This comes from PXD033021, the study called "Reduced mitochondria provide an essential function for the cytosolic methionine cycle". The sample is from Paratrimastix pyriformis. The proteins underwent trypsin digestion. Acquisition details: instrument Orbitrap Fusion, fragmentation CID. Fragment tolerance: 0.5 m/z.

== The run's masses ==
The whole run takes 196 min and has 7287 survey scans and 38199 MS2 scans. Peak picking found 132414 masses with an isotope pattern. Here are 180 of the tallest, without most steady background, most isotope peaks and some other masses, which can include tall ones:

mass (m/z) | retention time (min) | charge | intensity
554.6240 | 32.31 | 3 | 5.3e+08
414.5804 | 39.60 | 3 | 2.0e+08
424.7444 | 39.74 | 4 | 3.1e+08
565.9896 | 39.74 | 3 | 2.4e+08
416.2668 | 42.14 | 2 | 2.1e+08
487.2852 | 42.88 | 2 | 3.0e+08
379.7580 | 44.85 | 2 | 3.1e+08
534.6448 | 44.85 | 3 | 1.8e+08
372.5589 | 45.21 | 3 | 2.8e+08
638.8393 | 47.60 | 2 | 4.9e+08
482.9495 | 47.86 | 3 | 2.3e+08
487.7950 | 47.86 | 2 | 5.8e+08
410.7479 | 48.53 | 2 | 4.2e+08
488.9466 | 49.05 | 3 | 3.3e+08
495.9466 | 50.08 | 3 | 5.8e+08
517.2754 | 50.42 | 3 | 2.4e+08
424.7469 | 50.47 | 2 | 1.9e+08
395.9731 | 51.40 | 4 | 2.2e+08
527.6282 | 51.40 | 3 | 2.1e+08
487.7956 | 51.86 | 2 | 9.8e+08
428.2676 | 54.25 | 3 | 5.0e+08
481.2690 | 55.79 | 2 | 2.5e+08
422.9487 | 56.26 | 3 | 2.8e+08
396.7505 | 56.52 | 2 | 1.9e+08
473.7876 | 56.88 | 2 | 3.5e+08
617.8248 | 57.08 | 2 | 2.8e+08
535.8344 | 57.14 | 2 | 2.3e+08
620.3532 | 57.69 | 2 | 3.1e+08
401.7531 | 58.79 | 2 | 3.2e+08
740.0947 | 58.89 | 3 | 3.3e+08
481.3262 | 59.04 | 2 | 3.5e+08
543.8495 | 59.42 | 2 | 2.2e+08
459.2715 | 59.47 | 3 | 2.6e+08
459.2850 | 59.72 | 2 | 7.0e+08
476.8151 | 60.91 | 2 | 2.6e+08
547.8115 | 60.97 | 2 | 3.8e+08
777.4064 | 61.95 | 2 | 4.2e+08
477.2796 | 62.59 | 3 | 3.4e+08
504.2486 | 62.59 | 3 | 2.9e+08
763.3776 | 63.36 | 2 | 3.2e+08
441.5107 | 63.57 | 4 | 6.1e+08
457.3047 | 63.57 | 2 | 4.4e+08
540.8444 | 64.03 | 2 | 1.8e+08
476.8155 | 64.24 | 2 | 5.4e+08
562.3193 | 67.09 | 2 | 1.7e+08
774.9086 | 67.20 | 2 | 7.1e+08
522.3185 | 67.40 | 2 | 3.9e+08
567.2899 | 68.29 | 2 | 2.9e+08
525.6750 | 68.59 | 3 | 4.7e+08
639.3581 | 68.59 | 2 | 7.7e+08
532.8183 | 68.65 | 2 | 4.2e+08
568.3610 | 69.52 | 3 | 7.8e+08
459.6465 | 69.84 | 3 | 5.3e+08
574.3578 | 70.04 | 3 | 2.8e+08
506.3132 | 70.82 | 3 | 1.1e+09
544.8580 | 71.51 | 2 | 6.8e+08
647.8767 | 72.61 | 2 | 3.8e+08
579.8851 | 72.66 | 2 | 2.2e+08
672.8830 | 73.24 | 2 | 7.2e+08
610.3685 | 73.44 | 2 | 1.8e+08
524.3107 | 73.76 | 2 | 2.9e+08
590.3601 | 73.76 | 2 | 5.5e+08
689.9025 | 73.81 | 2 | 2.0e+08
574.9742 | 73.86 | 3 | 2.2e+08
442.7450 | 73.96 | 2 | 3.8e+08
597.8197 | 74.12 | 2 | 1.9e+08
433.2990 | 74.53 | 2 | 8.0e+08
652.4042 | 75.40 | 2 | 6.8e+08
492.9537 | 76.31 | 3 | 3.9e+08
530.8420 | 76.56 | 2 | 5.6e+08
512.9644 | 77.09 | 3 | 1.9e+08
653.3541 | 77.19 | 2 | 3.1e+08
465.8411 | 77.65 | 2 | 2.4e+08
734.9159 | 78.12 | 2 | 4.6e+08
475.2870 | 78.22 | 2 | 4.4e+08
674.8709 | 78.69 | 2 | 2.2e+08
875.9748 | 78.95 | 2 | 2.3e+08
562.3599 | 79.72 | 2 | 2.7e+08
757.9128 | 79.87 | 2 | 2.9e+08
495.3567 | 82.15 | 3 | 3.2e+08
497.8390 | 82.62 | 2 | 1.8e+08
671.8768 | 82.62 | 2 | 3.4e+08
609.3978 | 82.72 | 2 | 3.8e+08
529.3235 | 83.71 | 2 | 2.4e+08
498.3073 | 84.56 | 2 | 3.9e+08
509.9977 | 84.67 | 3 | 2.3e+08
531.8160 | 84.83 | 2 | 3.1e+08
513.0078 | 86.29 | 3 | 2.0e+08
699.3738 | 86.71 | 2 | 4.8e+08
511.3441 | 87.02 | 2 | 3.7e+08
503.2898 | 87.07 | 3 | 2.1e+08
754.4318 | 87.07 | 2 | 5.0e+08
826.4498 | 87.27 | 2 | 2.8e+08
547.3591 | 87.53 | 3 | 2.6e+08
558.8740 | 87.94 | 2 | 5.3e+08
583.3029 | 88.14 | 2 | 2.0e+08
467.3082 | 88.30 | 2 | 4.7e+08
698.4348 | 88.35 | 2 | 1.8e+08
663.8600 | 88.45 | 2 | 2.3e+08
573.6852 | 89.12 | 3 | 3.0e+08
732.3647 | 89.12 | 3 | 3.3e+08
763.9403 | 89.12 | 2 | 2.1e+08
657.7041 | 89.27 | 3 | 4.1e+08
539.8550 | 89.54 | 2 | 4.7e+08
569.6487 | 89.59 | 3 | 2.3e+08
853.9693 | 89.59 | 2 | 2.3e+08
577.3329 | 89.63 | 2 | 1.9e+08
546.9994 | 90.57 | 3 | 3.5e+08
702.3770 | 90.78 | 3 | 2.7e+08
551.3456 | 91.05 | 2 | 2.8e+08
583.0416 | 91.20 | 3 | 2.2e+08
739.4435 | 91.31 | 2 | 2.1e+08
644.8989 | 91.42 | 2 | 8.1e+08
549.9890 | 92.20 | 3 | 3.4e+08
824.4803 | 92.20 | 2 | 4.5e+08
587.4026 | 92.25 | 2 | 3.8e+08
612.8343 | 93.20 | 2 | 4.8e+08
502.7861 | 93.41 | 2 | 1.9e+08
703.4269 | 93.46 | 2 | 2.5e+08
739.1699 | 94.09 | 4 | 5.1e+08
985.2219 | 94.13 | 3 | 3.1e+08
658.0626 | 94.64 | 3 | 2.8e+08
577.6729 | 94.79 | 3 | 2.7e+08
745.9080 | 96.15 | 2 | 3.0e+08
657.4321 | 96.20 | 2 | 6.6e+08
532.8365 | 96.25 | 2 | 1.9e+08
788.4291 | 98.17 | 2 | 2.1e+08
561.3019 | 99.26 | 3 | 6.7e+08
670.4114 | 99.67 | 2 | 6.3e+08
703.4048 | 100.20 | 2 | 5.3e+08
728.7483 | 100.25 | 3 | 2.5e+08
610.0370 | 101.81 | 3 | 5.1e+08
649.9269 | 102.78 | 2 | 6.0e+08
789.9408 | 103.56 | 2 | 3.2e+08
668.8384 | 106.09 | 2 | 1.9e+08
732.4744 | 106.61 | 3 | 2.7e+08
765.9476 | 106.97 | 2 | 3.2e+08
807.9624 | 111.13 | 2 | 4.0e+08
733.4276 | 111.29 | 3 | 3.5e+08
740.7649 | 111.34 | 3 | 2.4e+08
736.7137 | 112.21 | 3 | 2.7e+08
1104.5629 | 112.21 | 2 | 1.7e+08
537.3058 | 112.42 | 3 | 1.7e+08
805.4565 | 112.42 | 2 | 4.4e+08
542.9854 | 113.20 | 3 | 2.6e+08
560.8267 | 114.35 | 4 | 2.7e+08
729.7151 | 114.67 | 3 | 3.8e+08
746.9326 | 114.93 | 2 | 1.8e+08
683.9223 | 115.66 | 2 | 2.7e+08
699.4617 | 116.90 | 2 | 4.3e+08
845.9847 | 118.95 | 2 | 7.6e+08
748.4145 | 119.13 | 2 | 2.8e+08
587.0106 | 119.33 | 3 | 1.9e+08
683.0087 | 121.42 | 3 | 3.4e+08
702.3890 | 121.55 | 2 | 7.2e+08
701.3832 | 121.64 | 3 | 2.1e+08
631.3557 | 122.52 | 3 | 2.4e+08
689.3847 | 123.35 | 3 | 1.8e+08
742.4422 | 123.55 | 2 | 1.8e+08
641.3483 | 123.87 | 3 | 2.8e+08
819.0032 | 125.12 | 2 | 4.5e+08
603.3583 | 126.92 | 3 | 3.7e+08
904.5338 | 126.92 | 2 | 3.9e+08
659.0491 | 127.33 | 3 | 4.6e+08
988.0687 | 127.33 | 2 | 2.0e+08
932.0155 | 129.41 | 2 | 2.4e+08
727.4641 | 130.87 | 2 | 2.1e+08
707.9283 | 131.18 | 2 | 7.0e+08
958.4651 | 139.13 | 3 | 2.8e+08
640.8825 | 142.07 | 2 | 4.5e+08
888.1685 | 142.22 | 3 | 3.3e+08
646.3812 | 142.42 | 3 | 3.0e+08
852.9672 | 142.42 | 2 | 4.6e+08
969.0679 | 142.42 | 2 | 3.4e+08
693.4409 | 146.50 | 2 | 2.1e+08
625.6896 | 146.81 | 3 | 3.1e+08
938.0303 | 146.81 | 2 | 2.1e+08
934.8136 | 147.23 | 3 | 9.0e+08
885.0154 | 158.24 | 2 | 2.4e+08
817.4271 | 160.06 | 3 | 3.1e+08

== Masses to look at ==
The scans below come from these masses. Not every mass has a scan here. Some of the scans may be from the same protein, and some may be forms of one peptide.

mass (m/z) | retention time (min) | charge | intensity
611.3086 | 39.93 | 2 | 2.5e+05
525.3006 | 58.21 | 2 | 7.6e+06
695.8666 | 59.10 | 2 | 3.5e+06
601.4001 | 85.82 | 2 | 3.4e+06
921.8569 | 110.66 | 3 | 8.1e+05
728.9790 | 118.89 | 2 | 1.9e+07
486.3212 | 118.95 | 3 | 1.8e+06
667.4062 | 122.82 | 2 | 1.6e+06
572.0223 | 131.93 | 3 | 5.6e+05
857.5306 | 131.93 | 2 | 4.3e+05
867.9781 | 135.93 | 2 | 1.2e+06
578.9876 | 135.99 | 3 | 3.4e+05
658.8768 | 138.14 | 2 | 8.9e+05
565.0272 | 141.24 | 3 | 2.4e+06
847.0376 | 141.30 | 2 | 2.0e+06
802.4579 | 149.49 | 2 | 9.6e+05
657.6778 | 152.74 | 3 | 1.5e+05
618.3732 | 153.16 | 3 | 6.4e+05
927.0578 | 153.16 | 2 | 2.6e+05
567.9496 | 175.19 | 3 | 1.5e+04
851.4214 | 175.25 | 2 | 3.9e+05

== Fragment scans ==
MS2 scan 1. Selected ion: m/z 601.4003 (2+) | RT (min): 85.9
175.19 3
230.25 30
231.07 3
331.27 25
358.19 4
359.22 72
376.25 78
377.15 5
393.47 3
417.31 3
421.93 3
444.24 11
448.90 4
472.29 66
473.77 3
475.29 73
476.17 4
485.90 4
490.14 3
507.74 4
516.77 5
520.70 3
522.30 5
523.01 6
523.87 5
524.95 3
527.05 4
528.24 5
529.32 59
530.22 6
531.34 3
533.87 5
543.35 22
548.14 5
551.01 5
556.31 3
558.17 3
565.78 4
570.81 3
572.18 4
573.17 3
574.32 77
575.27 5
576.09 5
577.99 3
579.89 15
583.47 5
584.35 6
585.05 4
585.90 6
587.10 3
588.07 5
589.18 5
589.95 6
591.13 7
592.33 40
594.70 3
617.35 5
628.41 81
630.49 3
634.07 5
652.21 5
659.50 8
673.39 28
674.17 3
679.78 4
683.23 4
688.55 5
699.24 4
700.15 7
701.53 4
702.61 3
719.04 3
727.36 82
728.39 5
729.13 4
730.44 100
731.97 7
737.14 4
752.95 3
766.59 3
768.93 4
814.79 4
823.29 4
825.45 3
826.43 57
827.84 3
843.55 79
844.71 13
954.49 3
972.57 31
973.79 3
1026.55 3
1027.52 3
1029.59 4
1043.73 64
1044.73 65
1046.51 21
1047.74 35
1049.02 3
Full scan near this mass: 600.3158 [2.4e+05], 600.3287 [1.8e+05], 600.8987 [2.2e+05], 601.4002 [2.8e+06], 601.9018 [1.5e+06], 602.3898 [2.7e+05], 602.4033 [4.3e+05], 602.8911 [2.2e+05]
Fragment ions:
376.25 → y1
475.29 → y2
574.32 → y3
673.39 → y4
730.44 → y5
843.55 → y6
359.22 → b1
472.29 → b2
529.32 → b3
628.41 → b4
727.36 → b5
826.43 → b6
358.19 → y1-H2O
331.27 → a1
444.24 → a2
592.33 → parent-H2O++
377.15 → y1 M+1
476.17 → y2 M+1
530.22 → b3 M+1
575.27 → y3 M+1
728.39 → b5 M+1
844.71 → y6 M+1
Peptide matches:
1) (tmt)-ELGVVVK(tmt) 99%

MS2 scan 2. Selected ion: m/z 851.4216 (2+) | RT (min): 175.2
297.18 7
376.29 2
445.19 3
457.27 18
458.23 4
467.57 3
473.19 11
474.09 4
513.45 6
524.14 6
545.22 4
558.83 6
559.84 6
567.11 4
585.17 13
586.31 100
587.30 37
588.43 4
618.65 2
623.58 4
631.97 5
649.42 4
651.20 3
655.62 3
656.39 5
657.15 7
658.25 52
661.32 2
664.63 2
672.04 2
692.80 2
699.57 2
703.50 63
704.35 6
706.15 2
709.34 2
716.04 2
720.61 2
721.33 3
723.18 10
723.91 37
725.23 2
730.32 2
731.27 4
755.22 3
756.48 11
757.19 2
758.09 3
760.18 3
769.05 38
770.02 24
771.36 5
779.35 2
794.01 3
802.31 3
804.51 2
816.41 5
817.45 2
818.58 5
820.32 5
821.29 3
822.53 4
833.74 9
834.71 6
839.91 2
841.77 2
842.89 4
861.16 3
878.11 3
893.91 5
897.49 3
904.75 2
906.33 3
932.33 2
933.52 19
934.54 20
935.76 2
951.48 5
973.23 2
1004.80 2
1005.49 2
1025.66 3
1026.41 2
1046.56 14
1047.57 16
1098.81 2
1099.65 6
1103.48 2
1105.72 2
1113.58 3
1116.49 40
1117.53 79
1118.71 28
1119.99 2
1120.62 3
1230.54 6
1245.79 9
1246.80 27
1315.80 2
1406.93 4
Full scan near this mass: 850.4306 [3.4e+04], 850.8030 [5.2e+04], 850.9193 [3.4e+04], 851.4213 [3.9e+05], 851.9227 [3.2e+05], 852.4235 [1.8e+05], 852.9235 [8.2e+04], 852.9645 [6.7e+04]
Fragment ions:
297.18 → y2
457.27 → y3
585.17 → y4
656.39 → y5
769.05 → y6
1116.49 → y9
473.19 → b2
586.31 → b3
933.52 → b6
1046.56 → b7
1117.53 → b8
1245.79 → b9
567.11 → y4-H2O
1099.65 → b8-H2O
445.19 → a2
458.23 → y3 M+1
474.09 → b2 M+1
587.30 → b3 M+1
770.02 → y6 M+1
1118.71 → b8 M+1
Peptide matches:
1) (tmt)-GWIPSYLAQC(cam)MF 99%

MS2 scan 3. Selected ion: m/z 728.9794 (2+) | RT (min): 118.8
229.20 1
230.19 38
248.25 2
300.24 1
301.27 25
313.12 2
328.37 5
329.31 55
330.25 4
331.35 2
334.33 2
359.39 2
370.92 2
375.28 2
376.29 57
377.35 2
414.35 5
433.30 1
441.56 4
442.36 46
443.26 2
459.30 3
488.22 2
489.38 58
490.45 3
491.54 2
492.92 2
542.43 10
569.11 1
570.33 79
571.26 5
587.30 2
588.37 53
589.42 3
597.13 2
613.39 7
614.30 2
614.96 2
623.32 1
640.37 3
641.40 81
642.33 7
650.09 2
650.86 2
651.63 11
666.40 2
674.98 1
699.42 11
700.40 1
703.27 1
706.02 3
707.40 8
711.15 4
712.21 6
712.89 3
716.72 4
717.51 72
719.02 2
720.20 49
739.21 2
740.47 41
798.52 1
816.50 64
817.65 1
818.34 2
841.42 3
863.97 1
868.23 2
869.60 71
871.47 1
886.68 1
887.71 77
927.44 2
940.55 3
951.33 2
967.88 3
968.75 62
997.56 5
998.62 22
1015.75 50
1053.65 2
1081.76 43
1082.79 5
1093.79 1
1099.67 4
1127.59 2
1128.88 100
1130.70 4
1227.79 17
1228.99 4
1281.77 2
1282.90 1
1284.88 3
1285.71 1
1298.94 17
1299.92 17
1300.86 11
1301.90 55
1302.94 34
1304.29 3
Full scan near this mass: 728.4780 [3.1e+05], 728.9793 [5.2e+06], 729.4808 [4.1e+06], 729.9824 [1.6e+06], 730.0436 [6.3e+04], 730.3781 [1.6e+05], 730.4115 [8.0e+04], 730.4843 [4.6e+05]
Fragment ions:
376.29 → y1
489.38 → y2
588.37 → y3
717.51 → y4
816.50 → y5
887.71 → y6
1015.75 → y7
1128.88 → y8
329.31 → b1
442.36 → b2
570.33 → b3
641.40 → b4
740.47 → b5
869.60 → b6
968.75 → b7
1081.76 → b8
699.42 → y4-H2O
997.56 → y7-H2O
998.62 → y7-NH3
301.27 → a1
414.35 → a2
542.43 → a3
613.39 → a4
940.55 → a7
720.20 → parent-H2O++
377.35 → y1 M+1
443.26 → b2 M+1
490.45 → y2 M+1
571.26 → b3 M+1
589.42 → y3 M+1
642.33 → b4 M+1
700.40 → y4-H2O M+1
817.65 → y5 M+1
1082.79 → b8 M+1
Peptide matches:
1) (tmt)-VLQAVEVLK(tmt) 99%

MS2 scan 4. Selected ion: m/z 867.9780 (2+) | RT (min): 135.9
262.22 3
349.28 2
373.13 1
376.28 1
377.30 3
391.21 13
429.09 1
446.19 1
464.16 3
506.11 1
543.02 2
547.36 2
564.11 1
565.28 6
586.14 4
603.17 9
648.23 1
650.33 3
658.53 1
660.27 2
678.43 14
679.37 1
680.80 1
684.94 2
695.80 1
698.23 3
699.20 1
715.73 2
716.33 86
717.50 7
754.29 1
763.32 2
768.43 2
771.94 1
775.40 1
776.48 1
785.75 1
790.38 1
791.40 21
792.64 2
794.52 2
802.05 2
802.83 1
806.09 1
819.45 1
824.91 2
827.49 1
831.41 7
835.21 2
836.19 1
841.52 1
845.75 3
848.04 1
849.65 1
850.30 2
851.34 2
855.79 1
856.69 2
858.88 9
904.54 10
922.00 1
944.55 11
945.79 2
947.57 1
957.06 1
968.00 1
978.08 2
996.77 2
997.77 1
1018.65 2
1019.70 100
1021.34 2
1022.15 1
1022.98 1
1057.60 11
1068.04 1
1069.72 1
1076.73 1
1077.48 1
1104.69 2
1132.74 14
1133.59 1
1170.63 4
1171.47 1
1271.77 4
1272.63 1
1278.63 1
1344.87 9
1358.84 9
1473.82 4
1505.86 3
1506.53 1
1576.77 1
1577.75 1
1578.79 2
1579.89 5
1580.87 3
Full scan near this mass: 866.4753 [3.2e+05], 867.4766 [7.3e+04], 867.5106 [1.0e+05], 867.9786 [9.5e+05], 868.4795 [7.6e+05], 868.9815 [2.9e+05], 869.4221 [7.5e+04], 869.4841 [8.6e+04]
Fragment ions:
262.22 → y2
391.21 → y3
603.17 → y5
716.33 → y6
831.41 → y7
944.55 → y8
1057.60 → y9
1170.63 → y10
1271.77 → y11
1358.84 → y12
377.30 → b1
464.16 → b2
565.28 → b3
678.43 → b4
791.40 → b5
904.54 → b6
1019.70 → b7
1132.74 → b8
1344.87 → b10
1473.82 → b11
698.23 → y6-H2O
660.27 → b4-H2O
349.28 → a1
650.33 → a4
763.32 → a5
858.88 → parent-H2O++
679.37 → b4 M+1
699.20 → y6-H2O M+1
717.50 → y6 M+1
1133.59 → b8 M+1
1171.47 → y10 M+1
1272.63 → y11 M+1
Peptide matches:
1) (tmt)-FSTLIIDIPDESR 99%

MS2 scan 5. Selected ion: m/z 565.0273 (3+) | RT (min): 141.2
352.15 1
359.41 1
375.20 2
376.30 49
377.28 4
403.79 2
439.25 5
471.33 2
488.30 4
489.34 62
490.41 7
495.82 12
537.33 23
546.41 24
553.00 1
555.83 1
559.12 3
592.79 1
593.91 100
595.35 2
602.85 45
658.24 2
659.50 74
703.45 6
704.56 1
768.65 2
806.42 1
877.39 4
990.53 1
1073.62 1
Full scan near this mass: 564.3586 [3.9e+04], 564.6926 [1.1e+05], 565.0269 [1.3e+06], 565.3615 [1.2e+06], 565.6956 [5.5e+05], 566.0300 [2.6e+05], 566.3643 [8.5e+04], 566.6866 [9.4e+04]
Fragment ions:
376.30 → y1
489.34 → y2
703.45 → y4
806.42 → b6
877.39 → b7
439.25 → b7++
990.53 → b8
495.82 → b8++
546.41 → b9++
602.85 → b10++
659.50 → b11++
537.33 → b9-H2O++
593.91 → b10-H2O++
559.12 → parent-H2O+++
377.28 → y1 M+1
490.41 → y2 M+1
704.56 → y4 M+1
Peptide matches:
1) (tmt)-SVATFAAITLLK(tmt) 99%

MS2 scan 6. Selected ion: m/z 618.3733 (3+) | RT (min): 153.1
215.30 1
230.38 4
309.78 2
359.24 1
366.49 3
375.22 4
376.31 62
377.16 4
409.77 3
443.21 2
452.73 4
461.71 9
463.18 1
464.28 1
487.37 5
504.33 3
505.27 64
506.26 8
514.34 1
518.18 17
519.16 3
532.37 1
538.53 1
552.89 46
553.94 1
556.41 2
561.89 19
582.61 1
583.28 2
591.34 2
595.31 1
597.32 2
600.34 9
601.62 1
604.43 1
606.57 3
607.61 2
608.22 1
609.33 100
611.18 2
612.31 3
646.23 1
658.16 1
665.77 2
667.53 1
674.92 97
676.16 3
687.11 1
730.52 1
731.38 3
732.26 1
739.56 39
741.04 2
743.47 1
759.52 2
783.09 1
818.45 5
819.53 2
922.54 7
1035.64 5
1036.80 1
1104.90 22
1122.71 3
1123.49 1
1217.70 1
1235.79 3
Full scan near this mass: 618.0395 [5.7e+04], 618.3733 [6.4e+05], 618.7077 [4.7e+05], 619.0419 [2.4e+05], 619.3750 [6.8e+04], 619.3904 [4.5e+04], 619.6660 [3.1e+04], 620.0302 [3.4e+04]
Fragment ions:
376.31 → y1
505.27 → y2
309.78 → y3++
366.49 → y4++
818.45 → y5
409.77 → y5++
922.54 → b6
461.71 → b6++
1035.64 → b7
518.18 → b7++
1122.71 → b8
561.89 → b8++
1235.79 → b9
674.92 → b10++
739.56 → b11++
487.37 → y2-H2O
600.34 → y3-H2O
452.73 → b6-H2O++
552.89 → b8-H2O++
609.33 → b9-H2O++
377.16 → y1 M+1
506.26 → y2 M+1
819.53 → y5 M+1
1036.80 → b7 M+1
Peptide matches:
1) (tmt)-TIVDTYLSIIEK(tmt) 99%

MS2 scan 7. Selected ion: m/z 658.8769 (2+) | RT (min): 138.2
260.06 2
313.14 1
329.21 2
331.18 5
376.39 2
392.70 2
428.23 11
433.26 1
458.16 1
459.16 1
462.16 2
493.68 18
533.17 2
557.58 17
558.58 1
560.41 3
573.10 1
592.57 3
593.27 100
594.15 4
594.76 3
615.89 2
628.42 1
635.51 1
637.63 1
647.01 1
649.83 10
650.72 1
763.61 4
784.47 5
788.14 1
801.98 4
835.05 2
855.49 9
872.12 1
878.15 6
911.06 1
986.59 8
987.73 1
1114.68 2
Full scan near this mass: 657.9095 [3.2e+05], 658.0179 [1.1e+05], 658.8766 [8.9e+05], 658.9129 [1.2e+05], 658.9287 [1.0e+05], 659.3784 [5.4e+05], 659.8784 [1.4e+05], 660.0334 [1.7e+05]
Fragment ions:
331.18 → y3
462.16 → y4
557.58 → b3
784.47 → b5
855.49 → b6
986.59 → b7
649.83 → parent-H2O++
558.58 → b3 M+1
987.73 → b7 M+1
Peptide matches:
1) (tmt)-VEVVQAMQAL 99%

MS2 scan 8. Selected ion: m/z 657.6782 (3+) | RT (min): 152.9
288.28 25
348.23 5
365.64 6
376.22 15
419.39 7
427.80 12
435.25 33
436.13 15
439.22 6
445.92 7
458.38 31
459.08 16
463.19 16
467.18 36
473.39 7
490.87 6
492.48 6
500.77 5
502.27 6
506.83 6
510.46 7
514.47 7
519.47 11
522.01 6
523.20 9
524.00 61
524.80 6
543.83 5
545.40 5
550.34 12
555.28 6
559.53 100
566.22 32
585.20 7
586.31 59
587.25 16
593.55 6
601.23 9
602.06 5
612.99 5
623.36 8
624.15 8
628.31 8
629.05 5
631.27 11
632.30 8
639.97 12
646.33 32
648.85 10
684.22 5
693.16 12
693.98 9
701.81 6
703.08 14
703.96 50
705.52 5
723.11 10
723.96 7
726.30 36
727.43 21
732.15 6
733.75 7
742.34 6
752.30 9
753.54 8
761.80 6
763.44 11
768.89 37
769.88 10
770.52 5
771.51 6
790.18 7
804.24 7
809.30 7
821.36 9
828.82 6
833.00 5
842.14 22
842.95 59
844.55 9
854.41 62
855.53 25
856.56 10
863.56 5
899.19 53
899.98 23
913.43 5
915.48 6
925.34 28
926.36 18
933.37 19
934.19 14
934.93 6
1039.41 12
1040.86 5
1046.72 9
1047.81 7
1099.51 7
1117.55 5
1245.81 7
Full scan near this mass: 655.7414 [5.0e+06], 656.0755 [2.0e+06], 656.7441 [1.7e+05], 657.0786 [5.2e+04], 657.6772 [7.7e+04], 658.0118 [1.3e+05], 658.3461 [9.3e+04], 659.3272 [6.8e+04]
Against scan 2, this peptide measures about 269.18 Da heavier. Recurring here: scan 2's b2, b3, b6, b7, b8 and b9. Moved by the same mass: that scan's y2 to 566.22 (y4 here), y3 to 726.30 (y5 here), y4 to 854.41 (y6 here), y5 to 925.34 (y7 here).
Fragment ions:
288.28 → y2
435.25 → y3
566.22 → y4
726.30 → y5
854.41 → y6
427.80 → y6++
925.34 → y7
463.19 → y7++
601.23 → y9++
693.16 → y11++
473.39 → b2
586.31 → b3
770.52 → b5
933.37 → b6
1046.72 → b7
524.00 → b7++
1117.55 → b8
559.53 → b8++
1245.81 → b9
623.36 → b9++
768.89 → b11++
899.19 → b13++
752.30 → b5-H2O
915.48 → b6-H2O
550.34 → b8-H2O++
587.25 → b3 M+1
727.43 → y5 M+1
855.53 → y6 M+1
926.36 → y7 M+1
934.19 → b6 M+1
1047.81 → b7 M+1
Peptide matches:
1) (tmt)-GWIPSYLAQC(cam)MFIR 99%

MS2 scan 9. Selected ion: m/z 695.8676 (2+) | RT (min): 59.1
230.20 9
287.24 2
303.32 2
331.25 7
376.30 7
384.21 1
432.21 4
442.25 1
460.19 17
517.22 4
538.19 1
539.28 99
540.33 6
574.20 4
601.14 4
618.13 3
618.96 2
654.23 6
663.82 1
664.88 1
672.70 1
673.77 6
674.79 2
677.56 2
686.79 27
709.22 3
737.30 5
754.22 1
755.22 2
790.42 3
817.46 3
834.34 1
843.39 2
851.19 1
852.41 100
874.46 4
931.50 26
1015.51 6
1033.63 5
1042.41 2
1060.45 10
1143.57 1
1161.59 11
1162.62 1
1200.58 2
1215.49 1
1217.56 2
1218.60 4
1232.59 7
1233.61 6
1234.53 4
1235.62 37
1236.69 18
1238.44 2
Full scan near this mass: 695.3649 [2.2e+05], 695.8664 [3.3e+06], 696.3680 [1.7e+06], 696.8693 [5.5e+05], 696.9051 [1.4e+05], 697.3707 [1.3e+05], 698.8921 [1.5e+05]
Fragment ions:
376.30 → y1
539.28 → y2
654.23 → y3
817.46 → y4
874.46 → y5
931.50 → y6
1060.45 → y7
331.25 → b1
460.19 → b2
517.22 → b3
574.20 → b4
737.30 → b5
852.41 → b6
1015.51 → b7
442.25 → b2-H2O
834.34 → b6-H2O
303.32 → a1
432.21 → a2
686.79 → parent-H2O++
540.33 → y2 M+1
Peptide matches:
1) (tmt)-TEGGYDYK(tmt) 99%

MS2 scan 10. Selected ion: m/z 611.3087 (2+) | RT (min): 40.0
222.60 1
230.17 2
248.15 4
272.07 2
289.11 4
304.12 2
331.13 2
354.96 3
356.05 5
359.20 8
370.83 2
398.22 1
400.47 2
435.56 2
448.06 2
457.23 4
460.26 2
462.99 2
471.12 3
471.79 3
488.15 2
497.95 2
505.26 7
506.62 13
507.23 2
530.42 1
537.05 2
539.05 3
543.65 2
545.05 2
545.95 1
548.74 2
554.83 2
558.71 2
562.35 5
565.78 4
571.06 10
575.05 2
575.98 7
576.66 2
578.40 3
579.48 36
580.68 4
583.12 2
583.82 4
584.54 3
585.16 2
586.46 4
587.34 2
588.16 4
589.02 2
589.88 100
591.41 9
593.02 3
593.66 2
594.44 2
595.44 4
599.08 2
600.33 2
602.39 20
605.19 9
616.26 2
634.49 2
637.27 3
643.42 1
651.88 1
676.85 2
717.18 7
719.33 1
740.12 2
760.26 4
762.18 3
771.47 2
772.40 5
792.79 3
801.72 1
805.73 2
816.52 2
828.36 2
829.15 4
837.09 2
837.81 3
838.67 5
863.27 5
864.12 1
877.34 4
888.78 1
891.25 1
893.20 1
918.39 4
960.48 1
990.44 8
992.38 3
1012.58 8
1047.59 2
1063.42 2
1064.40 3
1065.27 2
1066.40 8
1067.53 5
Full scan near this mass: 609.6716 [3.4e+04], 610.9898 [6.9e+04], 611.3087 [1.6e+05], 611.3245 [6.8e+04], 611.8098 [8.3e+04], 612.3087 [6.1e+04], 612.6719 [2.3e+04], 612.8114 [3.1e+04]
Fragment ions:
505.26 → y4
762.18 → y6
863.27 → y7
359.20 → b1
588.16 → b3
717.18 → b4
877.34 → b5
990.44 → b6
616.26 → y5-H2O
571.06 → b3-NH3
602.39 → parent-H2O++
589.02 → b3 M+1
864.12 → y7 M+1
Peptide matches:
1) (tmt)-ETQEC(cam)LGR 90%

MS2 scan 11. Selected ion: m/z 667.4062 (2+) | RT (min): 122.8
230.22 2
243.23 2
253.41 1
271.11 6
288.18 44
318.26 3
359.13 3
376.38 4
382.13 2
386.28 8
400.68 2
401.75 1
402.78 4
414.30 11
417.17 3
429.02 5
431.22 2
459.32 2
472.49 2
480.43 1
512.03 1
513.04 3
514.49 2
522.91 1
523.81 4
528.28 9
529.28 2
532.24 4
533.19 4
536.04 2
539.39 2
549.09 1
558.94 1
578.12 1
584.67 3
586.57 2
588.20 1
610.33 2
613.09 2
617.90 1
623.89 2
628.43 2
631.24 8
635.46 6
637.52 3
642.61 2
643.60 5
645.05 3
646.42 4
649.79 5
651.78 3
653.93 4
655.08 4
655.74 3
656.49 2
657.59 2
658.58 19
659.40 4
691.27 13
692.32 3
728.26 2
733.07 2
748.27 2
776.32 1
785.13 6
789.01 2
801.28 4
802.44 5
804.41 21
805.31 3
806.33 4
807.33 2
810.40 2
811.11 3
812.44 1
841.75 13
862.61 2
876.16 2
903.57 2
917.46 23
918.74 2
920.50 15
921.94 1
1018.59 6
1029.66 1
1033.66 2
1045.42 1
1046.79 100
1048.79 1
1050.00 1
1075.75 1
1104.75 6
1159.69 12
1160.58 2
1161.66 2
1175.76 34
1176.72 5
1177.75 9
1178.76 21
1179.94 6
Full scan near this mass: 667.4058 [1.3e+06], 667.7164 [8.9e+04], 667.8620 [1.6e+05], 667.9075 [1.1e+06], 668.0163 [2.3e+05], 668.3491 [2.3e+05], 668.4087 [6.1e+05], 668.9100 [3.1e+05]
Fragment ions:
288.18 → y2
359.13 → y3
1033.66 → y9
1046.79 → b8
1159.69 → b9
271.11 → y2-NH3
917.46 → y8-NH3
658.58 → parent-H2O++
1160.58 → b9 M+1
Peptide matches:
1) (tmt)-AVEYLLGAIR 85%
2) none of these 15%

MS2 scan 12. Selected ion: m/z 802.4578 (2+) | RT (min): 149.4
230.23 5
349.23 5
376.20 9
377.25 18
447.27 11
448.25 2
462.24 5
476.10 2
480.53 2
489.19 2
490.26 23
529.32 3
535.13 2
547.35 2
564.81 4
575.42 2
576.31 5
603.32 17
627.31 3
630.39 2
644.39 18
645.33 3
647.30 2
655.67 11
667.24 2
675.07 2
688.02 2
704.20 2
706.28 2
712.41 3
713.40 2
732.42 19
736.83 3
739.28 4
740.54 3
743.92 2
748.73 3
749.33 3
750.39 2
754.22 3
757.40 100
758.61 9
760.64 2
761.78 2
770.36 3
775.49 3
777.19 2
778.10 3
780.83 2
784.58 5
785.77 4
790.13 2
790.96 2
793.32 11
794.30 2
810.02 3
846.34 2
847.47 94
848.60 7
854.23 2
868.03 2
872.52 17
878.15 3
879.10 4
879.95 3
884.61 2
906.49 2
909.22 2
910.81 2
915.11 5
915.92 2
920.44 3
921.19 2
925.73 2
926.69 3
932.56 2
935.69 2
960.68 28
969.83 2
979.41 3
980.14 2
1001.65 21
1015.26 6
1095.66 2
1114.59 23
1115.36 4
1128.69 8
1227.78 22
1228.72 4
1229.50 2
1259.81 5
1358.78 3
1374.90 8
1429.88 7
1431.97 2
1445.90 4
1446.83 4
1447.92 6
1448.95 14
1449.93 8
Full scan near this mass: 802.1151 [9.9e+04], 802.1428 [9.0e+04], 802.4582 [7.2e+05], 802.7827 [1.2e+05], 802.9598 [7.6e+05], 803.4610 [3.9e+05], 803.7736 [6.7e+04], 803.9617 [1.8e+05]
Fragment ions:
547.35 → y5
644.39 → y6
757.40 → y7
872.52 → y8
1001.65 → y9
1114.59 → y10
1227.78 → y11
377.25 → b1
490.26 → b2
603.32 → b3
732.42 → b4
847.47 → b5
960.68 → b6
1128.69 → b8
1259.81 → b9
1358.78 → b10
1429.88 → b11
529.32 → y5-H2O
627.31 → y6-NH3
349.23 → a1
462.24 → a2
575.42 → a3
932.56 → a6
793.32 → parent-H2O++
645.33 → y6 M+1
848.60 → b5 M+1
1228.72 → y11 M+1
Peptide matches:
1) (tmt)-FLLEDLPAMVAR 99%

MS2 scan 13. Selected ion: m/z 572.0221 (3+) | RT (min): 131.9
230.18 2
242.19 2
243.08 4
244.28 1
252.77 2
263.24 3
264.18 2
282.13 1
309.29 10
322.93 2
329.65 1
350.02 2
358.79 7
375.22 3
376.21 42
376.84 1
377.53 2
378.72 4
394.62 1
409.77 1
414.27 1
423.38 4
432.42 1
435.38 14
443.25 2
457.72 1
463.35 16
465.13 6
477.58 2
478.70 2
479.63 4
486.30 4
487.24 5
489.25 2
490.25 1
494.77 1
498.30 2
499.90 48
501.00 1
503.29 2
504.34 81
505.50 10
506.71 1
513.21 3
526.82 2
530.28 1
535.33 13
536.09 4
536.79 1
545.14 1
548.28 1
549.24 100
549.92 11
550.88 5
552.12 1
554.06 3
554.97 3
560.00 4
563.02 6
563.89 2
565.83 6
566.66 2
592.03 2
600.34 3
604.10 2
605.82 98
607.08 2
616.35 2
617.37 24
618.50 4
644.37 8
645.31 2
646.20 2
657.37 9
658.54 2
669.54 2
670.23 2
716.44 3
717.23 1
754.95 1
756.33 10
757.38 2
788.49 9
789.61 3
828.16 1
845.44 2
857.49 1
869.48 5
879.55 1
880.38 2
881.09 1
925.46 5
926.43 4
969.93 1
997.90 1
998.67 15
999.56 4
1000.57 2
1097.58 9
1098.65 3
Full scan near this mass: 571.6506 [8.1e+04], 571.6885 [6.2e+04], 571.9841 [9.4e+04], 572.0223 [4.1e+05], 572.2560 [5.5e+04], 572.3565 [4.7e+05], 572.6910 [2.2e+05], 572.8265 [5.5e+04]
Fragment ions:
376.21 → y1
504.34 → y2
617.37 → y3
309.29 → y3++
716.44 → y4
358.79 → y4++
845.44 → y5
423.38 → y5++
657.37 → b4
756.33 → b5
378.72 → b5++
869.48 → b6
435.38 → b6++
998.67 → b7
499.90 → b7++
1097.58 → b8
549.24 → b8++
605.82 → b9++
486.30 → y2-H2O
487.24 → y2-NH3
600.34 → y3-NH3
505.50 → y2 M+1
618.50 → y3 M+1
658.54 → b4 M+1
757.38 → b5 M+1
999.56 → b7 M+1
1098.65 → b8 M+1
Peptide matches:
1) (tmt)-LAQDVIEVIQK(tmt) 99%

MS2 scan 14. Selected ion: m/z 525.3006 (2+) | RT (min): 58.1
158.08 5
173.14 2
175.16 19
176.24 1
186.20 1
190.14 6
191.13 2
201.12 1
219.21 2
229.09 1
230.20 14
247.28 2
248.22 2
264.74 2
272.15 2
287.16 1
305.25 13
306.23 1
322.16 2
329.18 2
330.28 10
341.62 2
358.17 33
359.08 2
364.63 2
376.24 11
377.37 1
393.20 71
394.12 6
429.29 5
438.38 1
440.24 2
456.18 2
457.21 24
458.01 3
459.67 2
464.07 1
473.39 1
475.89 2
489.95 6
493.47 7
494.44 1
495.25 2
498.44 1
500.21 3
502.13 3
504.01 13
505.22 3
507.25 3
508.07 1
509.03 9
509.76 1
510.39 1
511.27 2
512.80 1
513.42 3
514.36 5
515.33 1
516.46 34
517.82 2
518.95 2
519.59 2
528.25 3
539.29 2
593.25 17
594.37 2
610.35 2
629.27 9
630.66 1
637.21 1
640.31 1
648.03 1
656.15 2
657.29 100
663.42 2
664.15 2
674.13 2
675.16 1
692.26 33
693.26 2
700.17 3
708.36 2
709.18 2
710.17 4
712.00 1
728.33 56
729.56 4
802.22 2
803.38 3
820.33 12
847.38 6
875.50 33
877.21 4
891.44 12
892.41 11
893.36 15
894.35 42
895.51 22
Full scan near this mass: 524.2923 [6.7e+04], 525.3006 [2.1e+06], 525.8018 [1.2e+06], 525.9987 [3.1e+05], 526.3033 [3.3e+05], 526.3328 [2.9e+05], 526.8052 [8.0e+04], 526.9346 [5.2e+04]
Fragment ions:
175.16 → y1
322.16 → y2
393.20 → y3
593.25 → y5
692.26 → y6
358.17 → b1
457.21 → b2
528.25 → b3
657.29 → b4
728.33 → b5
875.50 → b6
158.08 → y1-NH3
376.24 → y3-NH3
511.27 → b3-NH3
330.28 → a1
429.29 → a2
500.21 → a3
516.46 → parent-H2O++
359.08 → b1 M+1
377.37 → y3-NH3 M+1
394.12 → y3 M+1
594.37 → y5 M+1
693.26 → y6 M+1
Peptide matches:
1) (tmt)-QVAEAFR 85%
2) none of these 15%

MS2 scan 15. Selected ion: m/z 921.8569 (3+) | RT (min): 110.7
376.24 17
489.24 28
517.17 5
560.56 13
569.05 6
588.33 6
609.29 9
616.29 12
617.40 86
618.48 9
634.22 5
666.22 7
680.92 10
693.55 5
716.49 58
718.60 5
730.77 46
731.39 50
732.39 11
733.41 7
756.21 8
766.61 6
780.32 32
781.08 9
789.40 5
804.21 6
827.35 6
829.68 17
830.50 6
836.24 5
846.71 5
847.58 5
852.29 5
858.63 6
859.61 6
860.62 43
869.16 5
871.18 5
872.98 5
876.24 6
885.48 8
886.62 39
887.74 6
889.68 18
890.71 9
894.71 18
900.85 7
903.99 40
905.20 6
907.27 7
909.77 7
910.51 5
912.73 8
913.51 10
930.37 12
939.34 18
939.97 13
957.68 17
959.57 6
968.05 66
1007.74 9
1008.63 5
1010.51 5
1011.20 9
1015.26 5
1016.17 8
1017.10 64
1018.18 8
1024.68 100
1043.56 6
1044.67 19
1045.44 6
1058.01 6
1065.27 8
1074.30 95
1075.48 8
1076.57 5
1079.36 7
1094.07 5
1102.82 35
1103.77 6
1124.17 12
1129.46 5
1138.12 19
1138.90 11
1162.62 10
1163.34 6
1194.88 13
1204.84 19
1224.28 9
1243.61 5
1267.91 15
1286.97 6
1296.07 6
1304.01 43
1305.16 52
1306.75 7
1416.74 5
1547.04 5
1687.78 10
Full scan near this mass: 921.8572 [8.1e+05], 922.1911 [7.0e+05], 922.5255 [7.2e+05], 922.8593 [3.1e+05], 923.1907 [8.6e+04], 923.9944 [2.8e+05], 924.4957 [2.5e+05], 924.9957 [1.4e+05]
Fragment ions:
376.24 → y1
560.56 → y3
617.40 → y4
716.49 → y5
886.62 → y7
957.68 → y8
1044.67 → y9
1204.84 → y10
1017.10 → y15++
1124.17 → y17++
1224.28 → y19++
616.29 → b4
731.39 → b5
609.29 → b7++
730.77 → b9++
780.32 → b10++
860.62 → b11++
903.99 → b12++
939.34 → b13++
968.05 → b14++
1024.68 → b15++
1074.30 → b16++
1102.82 → b17++
1138.12 → b18++
1194.88 → b19++
489.24 → y2 or a3
829.68 → y6 or y14-H2O++
618.48 → y4 M+1
732.39 → b5 M+1
887.74 → y7 M+1
Peptide matches:
1) (tmt)-SSIVDK(tmt)ENEVC(cam)SAGLVGALK(tmt) 99%

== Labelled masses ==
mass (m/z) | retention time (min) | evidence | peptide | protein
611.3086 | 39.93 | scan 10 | (tmt)-ETQEC(cam)LGR | Phospholipase D Z (A0ABQ8UC61)
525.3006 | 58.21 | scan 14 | (tmt)-QVAEAFR | Coatomer subunit gamma (A0ABQ8UPY7)
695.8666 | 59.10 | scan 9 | (tmt)-TEGGYDYK(tmt) | Coatomer subunit gamma (A0ABQ8UPY7)
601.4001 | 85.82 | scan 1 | (tmt)-ELGVVVK(tmt) | Phospholipase D Z (A0ABQ8UC61)
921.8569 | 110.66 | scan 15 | (tmt)-SSIVDK(tmt)ENEVC(cam)SAGLVGALK(tmt) | Coatomer subunit gamma (A0ABQ8UPY7)
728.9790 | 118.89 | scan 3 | (tmt)-VLQAVEVLK(tmt) | Coatomer subunit gamma (A0ABQ8UPY7)
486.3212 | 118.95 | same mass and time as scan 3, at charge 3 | (tmt)-VLQAVEVLK(tmt) | Coatomer subunit gamma (A0ABQ8UPY7)
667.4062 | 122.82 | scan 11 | (tmt)-AVEYLLGAIR | Phospholipase D Z (A0ABQ8UC61)
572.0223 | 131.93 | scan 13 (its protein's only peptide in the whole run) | (tmt)-LAQDVIEVIQK(tmt) | protein phosphatase methylesterase-1 (A0ABQ8UB99) (rests on one peptide)
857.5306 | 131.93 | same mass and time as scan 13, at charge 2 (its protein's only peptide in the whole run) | (tmt)-LAQDVIEVIQK(tmt) | protein phosphatase methylesterase-1 (A0ABQ8UB99) (rests on one peptide)
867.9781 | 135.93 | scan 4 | (tmt)-FSTLIIDIPDESR | Coatomer subunit gamma (A0ABQ8UPY7)
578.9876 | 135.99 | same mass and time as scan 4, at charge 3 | (tmt)-FSTLIIDIPDESR | Coatomer subunit gamma (A0ABQ8UPY7)
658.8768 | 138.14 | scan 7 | (tmt)-VEVVQAMQAL | Coatomer subunit gamma (A0ABQ8UPY7)
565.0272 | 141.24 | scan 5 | (tmt)-SVATFAAITLLK(tmt) | Coatomer subunit gamma (A0ABQ8UPY7)
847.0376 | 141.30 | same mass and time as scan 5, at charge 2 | (tmt)-SVATFAAITLLK(tmt) | Coatomer subunit gamma (A0ABQ8UPY7)
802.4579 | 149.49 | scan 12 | (tmt)-FLLEDLPAMVAR | Coatomer subunit gamma (A0ABQ8UPY7)
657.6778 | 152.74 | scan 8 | (tmt)-GWIPSYLAQC(cam)MFIR | Coatomer subunit gamma (A0ABQ8UPY7)
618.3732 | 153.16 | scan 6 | (tmt)-TIVDTYLSIIEK(tmt) | Coatomer subunit gamma (A0ABQ8UPY7)
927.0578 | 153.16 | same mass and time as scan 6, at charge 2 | (tmt)-TIVDTYLSIIEK(tmt) | Coatomer subunit gamma (A0ABQ8UPY7)
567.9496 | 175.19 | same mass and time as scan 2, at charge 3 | (tmt)-GWIPSYLAQC(cam)MF | Coatomer subunit gamma (A0ABQ8UPY7)
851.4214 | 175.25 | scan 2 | (tmt)-GWIPSYLAQC(cam)MF | Coatomer subunit gamma (A0ABQ8UPY7)

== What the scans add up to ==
- Scans 1, 10 and 11: 3 peptides of Phospholipase D Z (PAPYR_10215, A0ABQ8UC61). These scans cover residues 203-210, 278-287 and 616-622 of its 2165 residues.
- Scans 2, 3, 4, 5, 6, 7, 8, 9, 12, 14 and 15: 11 peptides of Coatomer subunit gamma (PAPYR_2264, A0ABQ8UPY7). These scans cover residues 222-241, 297-310, 363-371, 417-428, 442-464, 485-492, 494-505, 655-666 and 945-951 of its 1022 residues.